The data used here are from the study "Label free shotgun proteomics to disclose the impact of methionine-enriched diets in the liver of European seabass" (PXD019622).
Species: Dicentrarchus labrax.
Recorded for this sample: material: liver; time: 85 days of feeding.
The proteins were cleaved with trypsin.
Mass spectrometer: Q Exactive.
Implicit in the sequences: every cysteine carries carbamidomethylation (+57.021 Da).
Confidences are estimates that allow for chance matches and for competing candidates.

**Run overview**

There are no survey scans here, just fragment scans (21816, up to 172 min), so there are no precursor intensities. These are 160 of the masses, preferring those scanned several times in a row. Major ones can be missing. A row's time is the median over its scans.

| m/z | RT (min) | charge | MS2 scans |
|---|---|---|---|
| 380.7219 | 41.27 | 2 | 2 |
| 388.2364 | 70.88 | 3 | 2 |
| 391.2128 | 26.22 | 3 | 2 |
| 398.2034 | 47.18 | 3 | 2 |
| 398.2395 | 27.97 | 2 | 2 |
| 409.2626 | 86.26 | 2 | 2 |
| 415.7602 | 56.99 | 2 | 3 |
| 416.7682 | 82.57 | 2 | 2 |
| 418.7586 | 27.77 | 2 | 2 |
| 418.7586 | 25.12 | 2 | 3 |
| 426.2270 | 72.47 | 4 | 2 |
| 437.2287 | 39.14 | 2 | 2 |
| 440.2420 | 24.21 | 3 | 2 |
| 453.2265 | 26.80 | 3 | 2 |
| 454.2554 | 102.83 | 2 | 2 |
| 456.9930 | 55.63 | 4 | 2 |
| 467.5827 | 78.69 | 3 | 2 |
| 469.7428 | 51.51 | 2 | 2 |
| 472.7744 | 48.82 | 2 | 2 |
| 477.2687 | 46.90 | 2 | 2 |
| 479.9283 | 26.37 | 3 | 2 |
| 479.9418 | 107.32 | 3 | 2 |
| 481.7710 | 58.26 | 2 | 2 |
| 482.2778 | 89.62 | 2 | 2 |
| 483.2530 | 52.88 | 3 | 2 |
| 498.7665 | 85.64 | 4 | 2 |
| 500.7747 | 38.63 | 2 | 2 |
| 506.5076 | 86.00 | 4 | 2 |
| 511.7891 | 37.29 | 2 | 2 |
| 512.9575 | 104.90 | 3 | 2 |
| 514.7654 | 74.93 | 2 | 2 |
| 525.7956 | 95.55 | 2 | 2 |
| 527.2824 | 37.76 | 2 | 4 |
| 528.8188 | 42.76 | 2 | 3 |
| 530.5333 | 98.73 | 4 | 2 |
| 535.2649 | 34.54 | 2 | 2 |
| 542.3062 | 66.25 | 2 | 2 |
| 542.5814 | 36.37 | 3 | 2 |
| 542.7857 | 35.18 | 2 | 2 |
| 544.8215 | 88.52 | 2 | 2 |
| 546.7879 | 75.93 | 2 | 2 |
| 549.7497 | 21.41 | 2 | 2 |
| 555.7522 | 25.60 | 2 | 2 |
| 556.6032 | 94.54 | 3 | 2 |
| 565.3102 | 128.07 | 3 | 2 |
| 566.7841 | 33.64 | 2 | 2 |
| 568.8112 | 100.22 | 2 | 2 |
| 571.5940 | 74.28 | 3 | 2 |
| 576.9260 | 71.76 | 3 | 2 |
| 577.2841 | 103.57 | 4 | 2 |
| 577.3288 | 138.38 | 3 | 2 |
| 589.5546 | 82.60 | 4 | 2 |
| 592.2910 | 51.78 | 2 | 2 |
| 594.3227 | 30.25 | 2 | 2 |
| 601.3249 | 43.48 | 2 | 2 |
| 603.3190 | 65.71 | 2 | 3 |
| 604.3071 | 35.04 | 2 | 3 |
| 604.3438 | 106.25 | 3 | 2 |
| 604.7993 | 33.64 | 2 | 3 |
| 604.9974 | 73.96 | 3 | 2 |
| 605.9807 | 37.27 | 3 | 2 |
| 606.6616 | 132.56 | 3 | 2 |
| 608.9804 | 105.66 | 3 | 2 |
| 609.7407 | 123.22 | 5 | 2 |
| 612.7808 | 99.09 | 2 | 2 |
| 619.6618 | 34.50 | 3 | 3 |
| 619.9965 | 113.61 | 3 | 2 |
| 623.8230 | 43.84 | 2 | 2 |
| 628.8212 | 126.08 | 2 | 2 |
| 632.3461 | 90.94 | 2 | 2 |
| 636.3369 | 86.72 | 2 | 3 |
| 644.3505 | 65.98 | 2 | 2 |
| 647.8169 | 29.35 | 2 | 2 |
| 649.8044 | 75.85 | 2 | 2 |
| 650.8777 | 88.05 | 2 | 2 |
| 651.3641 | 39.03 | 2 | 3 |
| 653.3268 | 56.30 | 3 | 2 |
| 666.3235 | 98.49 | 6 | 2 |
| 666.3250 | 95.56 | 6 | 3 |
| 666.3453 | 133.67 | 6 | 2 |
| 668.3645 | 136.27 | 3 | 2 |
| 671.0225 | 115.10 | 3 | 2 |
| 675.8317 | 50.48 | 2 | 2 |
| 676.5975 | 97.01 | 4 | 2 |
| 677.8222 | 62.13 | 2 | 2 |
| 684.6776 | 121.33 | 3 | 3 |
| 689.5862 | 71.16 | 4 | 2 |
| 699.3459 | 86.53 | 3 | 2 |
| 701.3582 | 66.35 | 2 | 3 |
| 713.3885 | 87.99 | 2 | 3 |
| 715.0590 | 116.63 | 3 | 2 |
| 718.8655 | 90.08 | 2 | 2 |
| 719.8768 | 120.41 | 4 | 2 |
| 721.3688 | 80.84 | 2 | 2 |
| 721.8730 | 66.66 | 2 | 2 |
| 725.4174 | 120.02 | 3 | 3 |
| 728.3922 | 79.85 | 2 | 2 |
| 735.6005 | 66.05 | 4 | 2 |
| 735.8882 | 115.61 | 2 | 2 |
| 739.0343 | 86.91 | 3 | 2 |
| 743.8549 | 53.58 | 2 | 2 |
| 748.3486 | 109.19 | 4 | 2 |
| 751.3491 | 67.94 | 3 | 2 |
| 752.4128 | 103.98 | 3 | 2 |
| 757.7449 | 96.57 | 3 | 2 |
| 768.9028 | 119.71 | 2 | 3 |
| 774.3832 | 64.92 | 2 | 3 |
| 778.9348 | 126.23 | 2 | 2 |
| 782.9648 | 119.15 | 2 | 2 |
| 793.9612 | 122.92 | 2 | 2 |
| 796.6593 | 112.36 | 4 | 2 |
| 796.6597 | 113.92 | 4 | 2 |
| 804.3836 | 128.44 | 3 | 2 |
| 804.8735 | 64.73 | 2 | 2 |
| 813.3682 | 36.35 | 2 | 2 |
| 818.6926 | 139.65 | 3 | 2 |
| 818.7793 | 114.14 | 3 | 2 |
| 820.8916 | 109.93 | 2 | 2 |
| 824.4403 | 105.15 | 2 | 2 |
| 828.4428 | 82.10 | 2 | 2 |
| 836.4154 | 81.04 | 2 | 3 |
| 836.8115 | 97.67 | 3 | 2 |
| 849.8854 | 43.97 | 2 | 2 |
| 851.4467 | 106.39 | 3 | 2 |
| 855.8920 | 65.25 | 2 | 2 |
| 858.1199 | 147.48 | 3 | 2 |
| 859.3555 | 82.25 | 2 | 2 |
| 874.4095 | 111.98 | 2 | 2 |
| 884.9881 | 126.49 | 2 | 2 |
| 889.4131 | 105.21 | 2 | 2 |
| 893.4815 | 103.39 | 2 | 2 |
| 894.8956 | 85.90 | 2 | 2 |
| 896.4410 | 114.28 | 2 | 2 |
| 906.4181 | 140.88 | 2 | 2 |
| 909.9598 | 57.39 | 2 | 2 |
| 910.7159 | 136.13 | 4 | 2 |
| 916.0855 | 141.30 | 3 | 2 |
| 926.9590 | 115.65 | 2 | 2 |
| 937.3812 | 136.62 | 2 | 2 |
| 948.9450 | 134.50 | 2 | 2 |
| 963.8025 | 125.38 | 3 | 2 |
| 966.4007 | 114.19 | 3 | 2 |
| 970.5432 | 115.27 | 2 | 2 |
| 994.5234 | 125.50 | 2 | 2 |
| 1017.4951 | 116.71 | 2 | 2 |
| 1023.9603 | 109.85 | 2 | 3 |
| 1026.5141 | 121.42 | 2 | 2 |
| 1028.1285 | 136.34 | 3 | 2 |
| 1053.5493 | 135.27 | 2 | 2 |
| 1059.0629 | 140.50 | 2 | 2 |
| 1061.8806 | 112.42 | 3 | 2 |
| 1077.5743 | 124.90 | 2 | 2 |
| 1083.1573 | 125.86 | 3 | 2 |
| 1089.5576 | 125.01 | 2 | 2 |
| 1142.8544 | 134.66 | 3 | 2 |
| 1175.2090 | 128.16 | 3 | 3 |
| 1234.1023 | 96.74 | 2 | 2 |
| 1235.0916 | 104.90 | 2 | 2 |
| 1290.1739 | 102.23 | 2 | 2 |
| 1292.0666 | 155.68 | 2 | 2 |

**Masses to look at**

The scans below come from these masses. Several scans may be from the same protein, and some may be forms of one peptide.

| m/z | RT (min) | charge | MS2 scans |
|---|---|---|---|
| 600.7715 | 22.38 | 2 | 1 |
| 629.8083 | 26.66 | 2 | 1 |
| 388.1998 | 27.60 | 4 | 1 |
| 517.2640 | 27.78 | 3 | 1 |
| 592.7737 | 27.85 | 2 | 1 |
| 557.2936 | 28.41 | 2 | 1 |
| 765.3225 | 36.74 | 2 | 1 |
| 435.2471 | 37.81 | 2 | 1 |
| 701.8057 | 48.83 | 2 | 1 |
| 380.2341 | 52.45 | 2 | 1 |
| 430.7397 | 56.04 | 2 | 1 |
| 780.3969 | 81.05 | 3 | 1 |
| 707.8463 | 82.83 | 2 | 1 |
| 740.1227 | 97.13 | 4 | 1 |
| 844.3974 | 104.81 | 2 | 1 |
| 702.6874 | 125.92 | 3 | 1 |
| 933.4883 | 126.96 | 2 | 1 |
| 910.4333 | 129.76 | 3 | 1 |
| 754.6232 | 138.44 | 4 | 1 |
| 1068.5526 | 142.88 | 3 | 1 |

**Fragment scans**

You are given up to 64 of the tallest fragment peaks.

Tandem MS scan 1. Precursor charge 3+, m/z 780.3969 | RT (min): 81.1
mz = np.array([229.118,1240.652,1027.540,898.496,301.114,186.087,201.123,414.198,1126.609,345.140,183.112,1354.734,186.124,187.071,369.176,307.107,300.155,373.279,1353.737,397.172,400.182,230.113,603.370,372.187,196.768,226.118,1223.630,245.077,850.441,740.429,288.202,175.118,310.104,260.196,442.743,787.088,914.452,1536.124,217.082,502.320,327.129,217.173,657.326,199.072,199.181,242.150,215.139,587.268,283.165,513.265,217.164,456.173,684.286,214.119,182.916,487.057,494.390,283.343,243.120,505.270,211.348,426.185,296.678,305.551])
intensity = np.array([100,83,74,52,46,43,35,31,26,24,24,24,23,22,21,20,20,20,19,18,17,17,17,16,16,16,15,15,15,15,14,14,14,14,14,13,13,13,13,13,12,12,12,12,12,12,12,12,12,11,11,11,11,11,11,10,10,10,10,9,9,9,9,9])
Interpreted peaks:
260.196  y2
373.279  y3
502.320  y4
603.370  y5
740.429  y6
898.496  y8
1027.540  y9
1126.609  y10
1240.652  y11
1353.737  y12
229.118  b2
300.155  b3
414.198  b4
513.265  b5
505.270  y9-H2O++
1223.630  y11-NH3
397.172  b4-NH3
201.123  a2
186.087  internal-AN
186.124  internal-NV-CO
187.071  internal-DA
199.072  internal-DT-H2O
214.119  internal-NV
217.082  internal-DT
230.113  internal-TQ
242.150  internal-QL
245.077  internal-ED
301.114  internal-DAN
327.129  internal-DTQ-H2O
345.140  internal-DTQ
400.182  internal-DANV
1354.734  y12 M+1
Call: IDANVEDTQLNVESAHTEILK [99%]

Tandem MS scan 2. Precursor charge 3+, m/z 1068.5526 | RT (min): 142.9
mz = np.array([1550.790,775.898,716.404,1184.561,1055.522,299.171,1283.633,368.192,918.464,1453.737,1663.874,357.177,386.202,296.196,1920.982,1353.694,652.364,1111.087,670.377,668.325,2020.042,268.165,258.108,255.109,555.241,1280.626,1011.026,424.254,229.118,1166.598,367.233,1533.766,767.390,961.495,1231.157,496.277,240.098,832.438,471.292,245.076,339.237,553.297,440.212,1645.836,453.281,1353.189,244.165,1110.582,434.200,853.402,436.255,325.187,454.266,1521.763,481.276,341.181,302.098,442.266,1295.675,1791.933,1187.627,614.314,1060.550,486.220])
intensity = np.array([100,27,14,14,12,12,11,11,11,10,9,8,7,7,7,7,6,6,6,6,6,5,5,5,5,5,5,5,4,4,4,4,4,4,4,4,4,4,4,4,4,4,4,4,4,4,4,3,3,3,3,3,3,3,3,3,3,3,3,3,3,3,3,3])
Interpreted peaks:
716.404  y6
918.464  y8
1055.522  y9
1184.561  y10
1283.633  y11
1453.737  y13
1550.790  y14
775.898  y14++
1663.874  y15
832.438  y15++
1791.933  y16
1920.982  y17
2020.042  y18
1110.582  y20++
1231.157  y23++
1295.675  y24++
1353.189  y25++
299.171  b3
386.202  b4
614.314  b6
1533.766  y14-NH3
767.390  y14-NH3++
368.192  b4-H2O
481.276  b5-H2O
853.402  b9-H2O
1166.598  b12-H2O
229.118  internal-ID
240.098  internal-EQ-H2O
245.076  internal-DE
258.108  internal-EQ
268.165  internal-IPG
302.098  internal-DEG
357.177  internal-VEQ
367.233  internal-PGLV
496.277  internal-PGLVE
1111.087  y20++ M+1
1353.694  y25++ M+1
Call: LGQSIDEGALTVVEQIPGLVEHSDQTQALR [99%]

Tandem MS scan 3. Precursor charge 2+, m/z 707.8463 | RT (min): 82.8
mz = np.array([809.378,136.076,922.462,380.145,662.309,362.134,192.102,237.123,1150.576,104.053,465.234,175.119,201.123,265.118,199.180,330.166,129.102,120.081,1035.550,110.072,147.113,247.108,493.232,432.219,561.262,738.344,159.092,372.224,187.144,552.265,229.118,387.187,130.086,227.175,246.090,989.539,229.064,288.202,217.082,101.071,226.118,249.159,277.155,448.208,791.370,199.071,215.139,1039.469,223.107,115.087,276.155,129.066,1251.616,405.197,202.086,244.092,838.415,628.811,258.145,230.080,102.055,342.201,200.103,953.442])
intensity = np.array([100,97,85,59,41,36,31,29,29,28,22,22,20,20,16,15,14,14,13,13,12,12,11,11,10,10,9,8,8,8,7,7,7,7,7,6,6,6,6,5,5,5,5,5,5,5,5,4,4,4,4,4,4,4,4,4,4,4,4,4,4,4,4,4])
Interpreted peaks:
175.119  y1
432.219  y3
561.262  y4
662.309  y5
809.378  y6
405.197  y6++
922.462  y7
1035.550  y8
1150.576  y9
1251.616  y10
265.118  b2
380.145  b3
493.232  b4
791.370  y6-H2O
247.108  b2-H2O
362.134  b3-H2O
237.123  a2
465.234  a4
199.071  internal-TD-H2O
199.180  internal-IL-CO
201.123  internal-DI-CO
217.082  internal-TD
227.175  internal-IL
229.118  internal-DI
330.166  internal-TDI
342.201  internal-DIL
101.071  imm. Q
102.055  imm. E
120.081  imm. F
136.076  imm. Y
Call: YTDILFTEQER [99%]

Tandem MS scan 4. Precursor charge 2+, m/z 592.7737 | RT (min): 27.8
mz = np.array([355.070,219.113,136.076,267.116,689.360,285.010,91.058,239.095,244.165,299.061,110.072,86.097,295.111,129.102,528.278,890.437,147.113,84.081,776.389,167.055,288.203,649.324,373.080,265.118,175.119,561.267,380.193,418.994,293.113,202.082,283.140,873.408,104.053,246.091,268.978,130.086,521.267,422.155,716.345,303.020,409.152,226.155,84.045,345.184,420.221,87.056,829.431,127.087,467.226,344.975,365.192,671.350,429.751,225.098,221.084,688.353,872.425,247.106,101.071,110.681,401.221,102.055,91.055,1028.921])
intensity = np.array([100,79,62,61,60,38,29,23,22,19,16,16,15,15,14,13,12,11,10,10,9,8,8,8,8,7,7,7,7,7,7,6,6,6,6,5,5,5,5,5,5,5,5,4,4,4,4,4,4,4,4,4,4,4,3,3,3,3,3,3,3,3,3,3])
Interpreted peaks:
147.113  y1
689.360  y6
345.184  y6++
776.389  y7
890.437  y8
295.111  b2
409.152  b3
129.102  y1-H2O
130.086  y1-NH3
420.221  y3-H2O
872.425  y8-H2O
873.408  y8-NH3
267.116  a2
283.140  internal-PGQ
380.193  internal-PPGQ
84.045  imm. Q-NH3
84.081  imm. K-NH3
87.056  imm. N
101.071  imm. Q
104.053  imm. M
136.076  imm. Y
Call: YMNSPPGQYK [90%]

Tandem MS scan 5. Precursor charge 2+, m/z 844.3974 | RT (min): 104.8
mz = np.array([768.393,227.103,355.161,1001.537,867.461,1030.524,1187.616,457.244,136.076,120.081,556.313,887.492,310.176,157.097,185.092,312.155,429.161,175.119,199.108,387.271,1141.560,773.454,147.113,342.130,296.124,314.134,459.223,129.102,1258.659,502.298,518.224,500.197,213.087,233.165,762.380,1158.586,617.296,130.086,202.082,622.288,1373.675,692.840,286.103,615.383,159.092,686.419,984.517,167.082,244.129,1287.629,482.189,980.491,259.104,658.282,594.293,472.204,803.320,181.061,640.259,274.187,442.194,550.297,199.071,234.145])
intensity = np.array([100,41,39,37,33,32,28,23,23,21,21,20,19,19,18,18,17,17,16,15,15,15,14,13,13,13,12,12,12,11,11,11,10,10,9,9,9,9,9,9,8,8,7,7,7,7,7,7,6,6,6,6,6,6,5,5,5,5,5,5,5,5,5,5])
Interpreted peaks:
147.113  y1
310.176  y2
457.244  y3
556.313  y4
768.393  y6
867.461  y7
1030.524  y8
1158.586  y9
1287.629  y10
692.840  y11++
129.102  y1-H2O
130.086  y1-NH3
1141.560  y9-NH3
199.071  b2-H2O
286.103  b3-H2O
640.259  b6-H2O
803.320  b7-H2O
296.124  internal-SPE-H2O
312.155  internal-VPD
314.134  internal-SPE
355.161  internal-PEQ
442.194  internal-SPEQ
459.223  internal-PDVF
518.224  internal-PEQY
617.296  internal-PEQYV
622.288  internal-PDVFY
120.081  imm. F
136.076  imm. Y
Call: ESSPEQYVPDVFYK [99%]

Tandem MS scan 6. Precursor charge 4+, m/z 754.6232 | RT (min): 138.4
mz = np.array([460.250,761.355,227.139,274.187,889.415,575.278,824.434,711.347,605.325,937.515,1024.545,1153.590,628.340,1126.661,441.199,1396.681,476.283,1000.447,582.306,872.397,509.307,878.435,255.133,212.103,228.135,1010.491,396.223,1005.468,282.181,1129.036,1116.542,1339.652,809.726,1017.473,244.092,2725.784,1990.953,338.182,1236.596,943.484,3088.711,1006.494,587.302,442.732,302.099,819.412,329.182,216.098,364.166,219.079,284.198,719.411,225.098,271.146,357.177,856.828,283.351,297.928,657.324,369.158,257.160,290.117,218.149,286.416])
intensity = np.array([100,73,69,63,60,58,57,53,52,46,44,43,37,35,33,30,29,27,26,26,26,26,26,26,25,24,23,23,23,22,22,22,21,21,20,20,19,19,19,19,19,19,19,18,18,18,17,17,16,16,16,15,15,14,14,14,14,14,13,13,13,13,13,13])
Interpreted peaks:
274.187  y2
460.250  y4
575.278  y5
761.355  y6
889.415  y7
1017.473  y8
1116.542  y9
1129.036  y20++
809.726  y22+++
257.160  y2-NH3
1000.447  y8-NH3
282.181  b3-H2O
290.117  internal-SMA
302.099  internal-DGE
Call: VSLSMAGIMAADSVSHTLQVQQWDGEVR [90%]
Probable co-eluting peptide: NPALIFADADLDQCIETTVR/3 at m/z 754.71, with b2 212.103, b4 396.223, y4 476.283, b5 509.307, y5 605.325, y7 878.435, y8 1006.494

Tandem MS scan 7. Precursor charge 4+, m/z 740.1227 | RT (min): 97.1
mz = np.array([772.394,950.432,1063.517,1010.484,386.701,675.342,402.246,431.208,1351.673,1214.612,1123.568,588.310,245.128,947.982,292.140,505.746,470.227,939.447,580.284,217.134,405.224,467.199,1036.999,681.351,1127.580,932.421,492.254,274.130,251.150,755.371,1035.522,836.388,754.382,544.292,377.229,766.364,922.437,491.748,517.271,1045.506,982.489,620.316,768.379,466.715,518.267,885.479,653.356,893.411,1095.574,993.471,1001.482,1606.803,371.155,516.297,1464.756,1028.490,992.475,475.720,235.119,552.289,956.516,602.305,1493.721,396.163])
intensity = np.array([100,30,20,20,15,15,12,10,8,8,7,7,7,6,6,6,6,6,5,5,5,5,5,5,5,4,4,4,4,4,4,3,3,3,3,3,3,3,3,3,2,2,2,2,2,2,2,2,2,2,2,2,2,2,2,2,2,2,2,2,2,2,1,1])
Interpreted peaks:
402.246  y3
517.271  y4
588.310  y5
675.342  y6
772.394  y7
386.701  y7++
885.479  y8
956.516  y9
1127.580  y11
1214.612  y12
1351.673  y13
1464.756  y14
947.982  y17++
292.140  b3
405.224  b4
492.254  b5
620.316  b6
836.388  b8
893.411  b9
950.432  b10
475.720  b10++
1063.517  b11
1493.721  b14
1606.803  b15
1001.482  b19++
1036.999  b20++
754.382  y7-H2O
755.371  y7-NH3
274.130  b3-H2O
602.305  b6-H2O
932.421  b10-H2O
466.715  b10-H2O++
1045.506  b11-H2O
992.475  b19-H2O++
1028.490  b20-NH3++
377.229  a4
922.437  a10
1035.522  a11
217.134  internal-PF-CO
235.119  internal-PH
245.128  internal-PF
251.150  internal-HL
371.155  internal-PSAD
396.163  internal-HSGN
431.208  internal-PFW
544.292  internal-IPFW
681.351  internal-PFWIH
768.379  internal-PFWIHS
Call: GPHLSQTDGGIPFWIHSGNAIPSADQVR [99%]

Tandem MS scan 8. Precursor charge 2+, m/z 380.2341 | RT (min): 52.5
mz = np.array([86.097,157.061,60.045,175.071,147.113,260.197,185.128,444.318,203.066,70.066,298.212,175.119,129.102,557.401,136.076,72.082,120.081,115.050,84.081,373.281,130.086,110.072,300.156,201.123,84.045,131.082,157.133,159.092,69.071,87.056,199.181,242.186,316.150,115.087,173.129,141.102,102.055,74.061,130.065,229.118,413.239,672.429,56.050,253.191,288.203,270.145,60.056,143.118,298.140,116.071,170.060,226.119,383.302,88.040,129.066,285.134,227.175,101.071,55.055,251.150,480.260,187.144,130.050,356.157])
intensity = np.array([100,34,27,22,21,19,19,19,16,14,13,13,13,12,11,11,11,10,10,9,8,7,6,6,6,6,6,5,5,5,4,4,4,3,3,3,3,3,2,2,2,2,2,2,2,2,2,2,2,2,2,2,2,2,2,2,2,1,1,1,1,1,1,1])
Interpreted peaks:
147.113  y1
260.197  y2
373.281  y3
444.318  y4
557.401  y5
672.429  y6
203.066  b2
316.150  b3
129.102  y1-H2O
130.086  y1-NH3
242.186  y2-H2O
298.140  b3-H2O
60.045  a1
175.071  a2
157.133  internal-IA-CO
185.128  internal-IA
199.181  internal-LL-CO
201.123  internal-DI-CO
227.175  internal-LL
229.118  internal-DI
298.212  internal-IAL
300.156  internal-DIA
413.239  internal-DIAL
84.081  imm. K-NH3
86.097  imm. L/I
88.040  imm. D
Call: SDIALLK [99%]

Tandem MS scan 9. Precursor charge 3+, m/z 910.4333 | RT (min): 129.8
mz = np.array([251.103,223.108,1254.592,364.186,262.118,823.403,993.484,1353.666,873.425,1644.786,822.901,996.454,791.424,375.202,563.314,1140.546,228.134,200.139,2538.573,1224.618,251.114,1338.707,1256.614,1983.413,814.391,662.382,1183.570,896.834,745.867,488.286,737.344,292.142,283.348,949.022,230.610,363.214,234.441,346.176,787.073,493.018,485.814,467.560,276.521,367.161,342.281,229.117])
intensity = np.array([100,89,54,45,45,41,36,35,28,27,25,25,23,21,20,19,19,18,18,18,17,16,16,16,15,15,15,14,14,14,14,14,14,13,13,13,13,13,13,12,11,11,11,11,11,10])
Interpreted peaks:
563.314  y5
662.382  y6
791.424  y7
993.484  y9
1140.546  y10
1254.592  y11
1353.666  y12
745.867  y13++
1644.786  y15
822.901  y15++
873.425  y16++
996.454  y18++
251.103  b2
364.186  b3
737.344  y13-NH3++
814.391  y15-NH3++
346.176  b3-H2O
223.108  a2
200.139  internal-NI-CO
228.134  internal-NI
229.117  internal-EV
262.118  internal-FN
292.142  internal-PGH
375.202  internal-LFN
488.286  internal-LFNI
823.403  y15++ M+1
Call: SYLFNIMDTPGHVNFSDEVTSSIR [99%]

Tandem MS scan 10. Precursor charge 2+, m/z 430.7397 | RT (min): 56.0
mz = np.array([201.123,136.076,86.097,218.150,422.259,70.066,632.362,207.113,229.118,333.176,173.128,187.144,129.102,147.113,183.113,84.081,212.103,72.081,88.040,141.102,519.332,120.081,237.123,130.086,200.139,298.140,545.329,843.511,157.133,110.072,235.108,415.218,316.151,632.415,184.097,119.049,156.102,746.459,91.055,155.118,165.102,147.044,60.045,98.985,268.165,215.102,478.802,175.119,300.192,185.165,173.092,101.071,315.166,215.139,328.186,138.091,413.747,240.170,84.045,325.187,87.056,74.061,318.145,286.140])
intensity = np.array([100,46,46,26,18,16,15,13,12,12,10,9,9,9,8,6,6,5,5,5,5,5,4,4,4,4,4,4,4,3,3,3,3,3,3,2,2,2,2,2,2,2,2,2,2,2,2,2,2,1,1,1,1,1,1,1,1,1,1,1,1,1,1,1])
Interpreted peaks:
147.113  y1
218.150  y2
333.176  y3
545.329  y5
632.362  y6
229.118  b2
316.151  b3
129.102  y1-H2O
130.086  y1-NH3
200.139  y2-H2O
315.166  y3-H2O
415.218  y4-NH3
298.140  b3-H2O
88.040  a1
201.123  a2
215.102  internal-VD
286.140  internal-VDA
300.192  internal-SIV
328.186  internal-IVD
60.045  imm. S
72.081  imm. V
84.081  imm. K-NH3
86.097  imm. L/I
Call: DLSIVDAK [95%]

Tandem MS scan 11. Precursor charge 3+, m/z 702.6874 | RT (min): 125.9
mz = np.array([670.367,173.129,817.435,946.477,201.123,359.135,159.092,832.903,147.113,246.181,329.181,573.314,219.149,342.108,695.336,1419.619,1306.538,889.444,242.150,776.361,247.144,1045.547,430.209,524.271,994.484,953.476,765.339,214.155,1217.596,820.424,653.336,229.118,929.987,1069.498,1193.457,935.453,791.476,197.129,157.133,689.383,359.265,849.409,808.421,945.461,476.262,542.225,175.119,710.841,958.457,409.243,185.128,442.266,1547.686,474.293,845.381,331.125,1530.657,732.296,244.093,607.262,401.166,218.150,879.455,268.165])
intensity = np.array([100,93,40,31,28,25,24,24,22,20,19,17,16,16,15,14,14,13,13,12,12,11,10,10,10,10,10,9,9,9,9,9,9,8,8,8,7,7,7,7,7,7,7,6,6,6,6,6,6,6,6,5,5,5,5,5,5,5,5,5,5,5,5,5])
Interpreted peaks:
147.113  y1
246.181  y2
359.265  y3
474.293  y4
689.383  y6
820.424  y7
935.453  y8
710.841  y12++
776.361  y13++
832.903  y14++
889.444  y15++
953.476  y16++
201.123  b2
329.181  b3
442.266  b4
173.129  a2
331.125  internal-SQD
Call: SLQLLMDRVDDMSQDIVK [99%]
Probable co-eluting peptide: WGDVEFPPPFGR/2 at m/z 702.34, with y1 175.119, b3 359.135, y4 476.262, y5 573.314, y6 670.367, y7 817.435, y8 946.477, y9 1045.547, y11 1217.596

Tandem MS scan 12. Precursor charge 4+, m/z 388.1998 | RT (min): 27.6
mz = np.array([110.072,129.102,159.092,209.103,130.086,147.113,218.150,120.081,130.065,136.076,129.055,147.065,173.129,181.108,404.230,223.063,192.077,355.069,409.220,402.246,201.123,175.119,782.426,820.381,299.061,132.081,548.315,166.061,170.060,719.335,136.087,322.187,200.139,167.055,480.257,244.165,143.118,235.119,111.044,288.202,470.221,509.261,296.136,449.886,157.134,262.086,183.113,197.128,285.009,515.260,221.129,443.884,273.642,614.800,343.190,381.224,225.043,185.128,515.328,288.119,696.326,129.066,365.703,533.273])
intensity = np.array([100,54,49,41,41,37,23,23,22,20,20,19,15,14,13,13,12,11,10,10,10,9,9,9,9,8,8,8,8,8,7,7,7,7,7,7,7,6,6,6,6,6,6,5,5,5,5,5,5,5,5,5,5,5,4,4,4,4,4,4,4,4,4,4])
Interpreted peaks:
147.113  y1
218.150  y2
404.230  y3
533.273  y4
719.335  y6
820.381  y7
614.800  y11++
185.128  b2
322.187  b3
409.220  b4
365.703  b7++
509.261  b10++
129.102  y1-H2O
130.086  y1-NH3
200.139  y2-H2O
201.123  y2-NH3
515.260  y4-H2O
470.221  y8-H2O++
157.134  a2
381.224  a4
181.108  internal-AH-CO
209.103  internal-AH
288.119  internal-TGE
296.136  internal-AHS
110.072  imm. H
159.092  imm. W
Call: LAHSLAHTGEEWAK [99%]

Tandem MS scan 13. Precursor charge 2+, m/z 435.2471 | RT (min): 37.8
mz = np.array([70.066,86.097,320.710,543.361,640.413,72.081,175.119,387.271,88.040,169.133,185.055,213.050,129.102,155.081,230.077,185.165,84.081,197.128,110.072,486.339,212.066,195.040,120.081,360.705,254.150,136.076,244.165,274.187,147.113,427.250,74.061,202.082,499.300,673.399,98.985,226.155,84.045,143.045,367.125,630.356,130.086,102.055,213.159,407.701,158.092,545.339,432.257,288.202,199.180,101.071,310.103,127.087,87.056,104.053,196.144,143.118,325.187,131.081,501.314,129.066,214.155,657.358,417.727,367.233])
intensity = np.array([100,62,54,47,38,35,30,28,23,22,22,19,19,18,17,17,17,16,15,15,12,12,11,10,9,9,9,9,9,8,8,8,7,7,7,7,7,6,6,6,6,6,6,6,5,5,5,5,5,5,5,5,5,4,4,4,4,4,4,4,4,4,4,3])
Interpreted peaks:
175.119  y1
274.187  y2
387.271  y3
486.339  y4
543.361  y5
640.413  y6
320.710  y6++
230.077  b2
158.092  y1-NH3
212.066  b2-H2O
213.050  b2-NH3
310.103  b3-NH3
367.125  b4-NH3
88.040  a1
202.082  a2
127.087  internal-PG-CO
155.081  internal-PG
185.165  internal-VL-CO
213.159  internal-VL
254.150  internal-PGV
367.233  internal-PGVL
70.066  imm. P
72.081  imm. V
86.097  imm. L/I
87.056  imm. N
Call: DNPGVLVR [99%]

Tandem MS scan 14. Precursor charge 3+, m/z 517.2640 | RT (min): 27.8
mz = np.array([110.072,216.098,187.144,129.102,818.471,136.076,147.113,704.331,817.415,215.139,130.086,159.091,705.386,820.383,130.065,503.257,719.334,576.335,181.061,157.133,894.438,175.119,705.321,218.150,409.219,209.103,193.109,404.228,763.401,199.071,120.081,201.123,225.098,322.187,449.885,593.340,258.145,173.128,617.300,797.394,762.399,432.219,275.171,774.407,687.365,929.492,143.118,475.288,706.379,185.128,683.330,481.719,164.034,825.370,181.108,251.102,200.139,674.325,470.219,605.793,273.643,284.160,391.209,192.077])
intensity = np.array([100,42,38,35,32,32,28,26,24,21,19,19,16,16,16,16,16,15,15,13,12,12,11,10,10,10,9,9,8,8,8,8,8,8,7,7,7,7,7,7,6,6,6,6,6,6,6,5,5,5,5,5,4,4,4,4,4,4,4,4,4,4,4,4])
Same neutral mass as scan 12, in a different charge state and at about the same time. The peaks in common include scan 12's b2, b3, b4, y1, y2, y3, y6 and y7.
Interpreted peaks:
147.113  y1
218.150  y2
404.228  y3
719.334  y6
820.383  y7
683.330  y12++
185.128  b2
322.187  b3
409.219  b4
593.340  b6
129.102  y1-H2O
130.086  y1-NH3
200.139  y2-H2O
201.123  y2-NH3
470.219  y8-H2O++
605.793  y11-H2O++
674.325  y12-H2O++
391.209  b4-H2O
157.133  a2
110.072  imm. H
159.091  imm. W
Call: LAHSLAHTGEEWAK [99%]

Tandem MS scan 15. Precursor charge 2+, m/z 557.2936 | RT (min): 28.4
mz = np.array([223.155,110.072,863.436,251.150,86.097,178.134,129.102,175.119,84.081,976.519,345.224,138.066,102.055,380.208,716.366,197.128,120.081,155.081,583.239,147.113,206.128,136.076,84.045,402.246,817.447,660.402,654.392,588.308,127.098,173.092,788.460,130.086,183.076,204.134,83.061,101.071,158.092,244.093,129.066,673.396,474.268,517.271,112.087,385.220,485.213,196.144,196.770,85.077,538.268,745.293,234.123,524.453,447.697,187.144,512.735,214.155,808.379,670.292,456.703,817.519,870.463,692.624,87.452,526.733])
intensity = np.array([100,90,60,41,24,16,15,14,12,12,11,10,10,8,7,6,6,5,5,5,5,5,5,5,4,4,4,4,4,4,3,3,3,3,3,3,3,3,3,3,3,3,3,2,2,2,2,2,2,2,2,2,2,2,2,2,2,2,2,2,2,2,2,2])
Interpreted peaks:
175.119  y1
345.224  y3
474.268  y4
588.308  y5
716.366  y6
863.436  y7
976.519  y8
251.150  b2
158.092  y1-NH3
380.208  b3-H2O
808.379  b7-H2O
223.155  a2
244.093  internal-NE
84.045  imm. E-H2O
86.097  imm. L/I
101.071  imm. Q
102.055  imm. E
110.072  imm. H
112.087  imm. R-NH3
120.081  imm. F
Call: HIFQNEGIR [99%]

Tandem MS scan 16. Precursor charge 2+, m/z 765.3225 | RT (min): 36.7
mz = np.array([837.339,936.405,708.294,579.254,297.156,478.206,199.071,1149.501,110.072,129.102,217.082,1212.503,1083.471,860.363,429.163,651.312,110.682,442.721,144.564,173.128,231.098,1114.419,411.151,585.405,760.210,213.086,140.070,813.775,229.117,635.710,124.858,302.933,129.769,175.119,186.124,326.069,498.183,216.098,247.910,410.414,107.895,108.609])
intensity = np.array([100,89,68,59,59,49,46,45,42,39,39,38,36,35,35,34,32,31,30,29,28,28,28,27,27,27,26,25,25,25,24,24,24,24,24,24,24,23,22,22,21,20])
Interpreted peaks:
478.206  y4
579.254  y5
708.294  y6
837.339  y7
936.405  y8
1083.471  y9
1212.503  y10
231.098  b2
129.102  y1-H2O
213.086  b2-H2O
429.163  b4-H2O
Call: ETSEFVEETCGNK [99%]

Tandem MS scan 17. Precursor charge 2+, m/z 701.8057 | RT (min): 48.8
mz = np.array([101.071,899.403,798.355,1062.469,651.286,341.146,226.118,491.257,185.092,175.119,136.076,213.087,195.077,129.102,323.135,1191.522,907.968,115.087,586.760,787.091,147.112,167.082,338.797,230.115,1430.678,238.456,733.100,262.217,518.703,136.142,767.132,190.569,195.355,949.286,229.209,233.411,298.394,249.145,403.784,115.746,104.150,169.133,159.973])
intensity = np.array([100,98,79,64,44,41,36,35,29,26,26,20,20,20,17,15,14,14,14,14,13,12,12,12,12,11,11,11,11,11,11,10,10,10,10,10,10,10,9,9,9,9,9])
Interpreted peaks:
175.119  y1
491.257  y4
651.286  y5
798.355  y6
899.403  y7
1062.469  y8
213.087  b2
341.146  b3
586.760  y9-H2O++
195.077  b2-H2O
323.135  b3-H2O
185.092  a2
226.118  internal-PQ
230.115  internal-TQ
101.071  imm. Q
136.076  imm. Y
Call: DPQYTFCSTQR [99%]

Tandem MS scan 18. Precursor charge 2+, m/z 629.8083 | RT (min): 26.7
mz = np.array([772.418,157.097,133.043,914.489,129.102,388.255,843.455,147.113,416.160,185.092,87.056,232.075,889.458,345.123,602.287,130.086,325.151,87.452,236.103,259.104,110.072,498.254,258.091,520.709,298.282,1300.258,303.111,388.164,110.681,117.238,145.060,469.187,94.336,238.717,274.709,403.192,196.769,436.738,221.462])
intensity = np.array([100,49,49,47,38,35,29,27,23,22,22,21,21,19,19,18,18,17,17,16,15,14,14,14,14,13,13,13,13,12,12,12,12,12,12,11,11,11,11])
Interpreted peaks:
147.113  y1
388.255  y3
772.418  y7
843.455  y8
914.489  y9
185.092  b2
345.123  b3
416.160  b4
129.102  y1-H2O
130.086  y1-NH3
469.187  b5-H2O
157.097  a2
388.164  a4
232.075  internal-CA
258.091  internal-PC
303.111  internal-CAA
498.254  internal-PTGEL
133.043  imm. C(cam)
Call: SPCAAPTGELQK [99%]

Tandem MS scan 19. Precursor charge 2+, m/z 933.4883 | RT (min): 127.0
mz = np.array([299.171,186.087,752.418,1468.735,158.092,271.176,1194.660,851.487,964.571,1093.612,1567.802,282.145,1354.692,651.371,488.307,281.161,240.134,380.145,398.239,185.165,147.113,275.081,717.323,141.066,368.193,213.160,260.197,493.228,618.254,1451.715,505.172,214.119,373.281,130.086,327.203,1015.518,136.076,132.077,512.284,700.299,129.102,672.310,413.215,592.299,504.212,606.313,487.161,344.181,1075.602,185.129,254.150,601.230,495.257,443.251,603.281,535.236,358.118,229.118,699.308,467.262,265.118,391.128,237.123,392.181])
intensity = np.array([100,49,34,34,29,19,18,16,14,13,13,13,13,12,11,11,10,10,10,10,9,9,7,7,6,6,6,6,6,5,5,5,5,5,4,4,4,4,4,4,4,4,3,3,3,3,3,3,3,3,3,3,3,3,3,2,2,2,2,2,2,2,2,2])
Interpreted peaks:
147.113  y1
260.197  y2
373.281  y3
488.307  y4
651.371  y5
752.418  y6
851.487  y7
964.571  y8
1093.612  y9
1194.660  y10
1354.692  y11
1468.735  y12
1567.802  y13
186.087  b2
299.171  b3
398.239  b4
512.284  b5
672.310  b6
129.102  y1-H2O
130.086  y1-NH3
1075.602  y9-H2O
1451.715  y12-NH3
281.161  b3-H2O
282.145  b3-NH3
495.257  b5-NH3
158.092  a2
271.176  a3
185.129  internal-AL
185.165  internal-LV-CO
213.160  internal-LV
214.119  internal-VN
229.118  internal-DL
237.123  internal-TY-CO
265.118  internal-TY
275.081  internal-NC
327.203  internal-LVN
344.181  internal-TEL
380.145  internal-TYD
391.128  internal-CTE
392.181  internal-YDL
443.251  internal-TELV
493.228  internal-TYDL
504.212  internal-CTEL
505.172  internal-NCTE
136.076  imm. Y
Call: NALVNCTELVTYDLIK [99%]

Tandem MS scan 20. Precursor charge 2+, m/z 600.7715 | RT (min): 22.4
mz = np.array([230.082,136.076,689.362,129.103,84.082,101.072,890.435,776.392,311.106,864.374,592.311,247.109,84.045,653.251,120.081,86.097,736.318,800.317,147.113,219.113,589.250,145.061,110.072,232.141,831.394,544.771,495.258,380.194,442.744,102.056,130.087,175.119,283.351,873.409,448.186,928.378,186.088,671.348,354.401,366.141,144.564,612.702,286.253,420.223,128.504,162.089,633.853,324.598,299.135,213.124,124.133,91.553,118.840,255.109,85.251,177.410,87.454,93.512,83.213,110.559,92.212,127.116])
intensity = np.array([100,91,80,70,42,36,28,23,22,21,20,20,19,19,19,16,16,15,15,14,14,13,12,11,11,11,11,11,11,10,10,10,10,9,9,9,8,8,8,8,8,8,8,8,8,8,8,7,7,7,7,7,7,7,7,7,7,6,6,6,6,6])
Compared with scan 4, the neutral mass is about 16.00 Da heavier. Shared peaks include scan 4's y1, y6, y7 and y8. Moved by the same mass: that scan's b2 to 311.106.
Interpreted peaks:
147.113  y1
495.258  y4
592.311  y5
689.362  y6
776.392  y7
890.435  y8
311.106  b2
129.103  y1-H2O
130.087  y1-NH3
420.223  y3-H2O
380.194  y7-NH3++
873.409  y8-NH3
247.109  b2-CH4SO
448.186  b4-CH4SO
299.135  internal-NSP
84.045  imm. Q-NH3
84.082  imm. K-NH3
101.072  imm. Q
136.076  imm. Y
Call: YM[Oxidation]NSPPGQYK [99%]

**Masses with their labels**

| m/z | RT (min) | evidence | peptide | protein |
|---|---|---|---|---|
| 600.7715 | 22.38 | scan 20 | YM[Oxidation]NSPPGQYK | ucp1 |
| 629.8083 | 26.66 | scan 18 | SPCAAPTGELQK | N-alpha-acetyltransferase 50 (A0A8P4GEU4) |
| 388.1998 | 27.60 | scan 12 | LAHSLAHTGEEWAK | plbd1a |
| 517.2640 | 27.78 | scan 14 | LAHSLAHTGEEWAK | plbd1a |
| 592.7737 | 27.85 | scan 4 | YMNSPPGQYK | ucp1 |
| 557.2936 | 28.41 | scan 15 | HIFQNEGIR | ucp1 |
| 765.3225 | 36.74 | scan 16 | ETSEFVEETCGNK | Mitofusin 1 (A0A8C4IWK6) |
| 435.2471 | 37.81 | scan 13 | DNPGVLVR | ucp1 |
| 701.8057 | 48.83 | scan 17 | DPQYTFCSTQR | nploc4 |
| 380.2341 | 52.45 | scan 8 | SDIALLK | plg |
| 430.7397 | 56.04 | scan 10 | DLSIVDAK | l2hgdh |
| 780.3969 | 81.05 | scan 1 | IDANVEDTQLNVESAHTEILK | stx5a |
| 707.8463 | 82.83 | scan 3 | YTDILFTEQER | eftud2 |
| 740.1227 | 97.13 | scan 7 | GPHLSQTDGGIPFWIHSGNAIPSADQVR | lman1 |
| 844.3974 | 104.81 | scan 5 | ESSPEQYVPDVFYK | nploc4 |
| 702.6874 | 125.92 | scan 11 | SLQLLMDRVDDMSQDIVK | EIF3H |
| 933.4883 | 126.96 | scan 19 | NALVNCTELVTYDLIK | ucp1 |
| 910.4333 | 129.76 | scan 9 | SYLFNIMDTPGHVNFSDEVTSSIR | eftud2 |
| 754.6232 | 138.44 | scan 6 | VSLSMAGIMAADSVSHTLQVQQWDGEVR | Ubiquitin carboxyl-terminal hydrolase (A0A8C4E3Q0) |
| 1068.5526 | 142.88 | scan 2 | LGQSIDEGALTVVEQIPGLVEHSDQTQALR | plbd1a |

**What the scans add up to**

- Scans 2, 12 and 14: 2 peptides of Phospholipase B-like (plbd1a, A0A8C4EM23). These scans cover residues 315-328 and 352-381 of its 538 residues.
- Scans 3 and 9: 2 peptides of 116 kDa U5 small nuclear ribonucleoprotein component (eftud2, A0A8C4NSU7). These scans cover residues 166-176 and 196-219 of its 971 residues.
- Scans 4, 13, 15, 19 and 20: 4 peptides of Dicarboxylate carrier UCP2 (ucp1, A0A8C4F8S6). These scans cover residues 108-115, 162-170, 183-198 and 239-248 of its 310 residues.
- Scans 5 and 17: 2 peptides of Nuclear protein localization protein 4 homolog (nploc4, A0A8P4FZC7). These scans cover residues 436-449 and 481-491 of its 630 residues.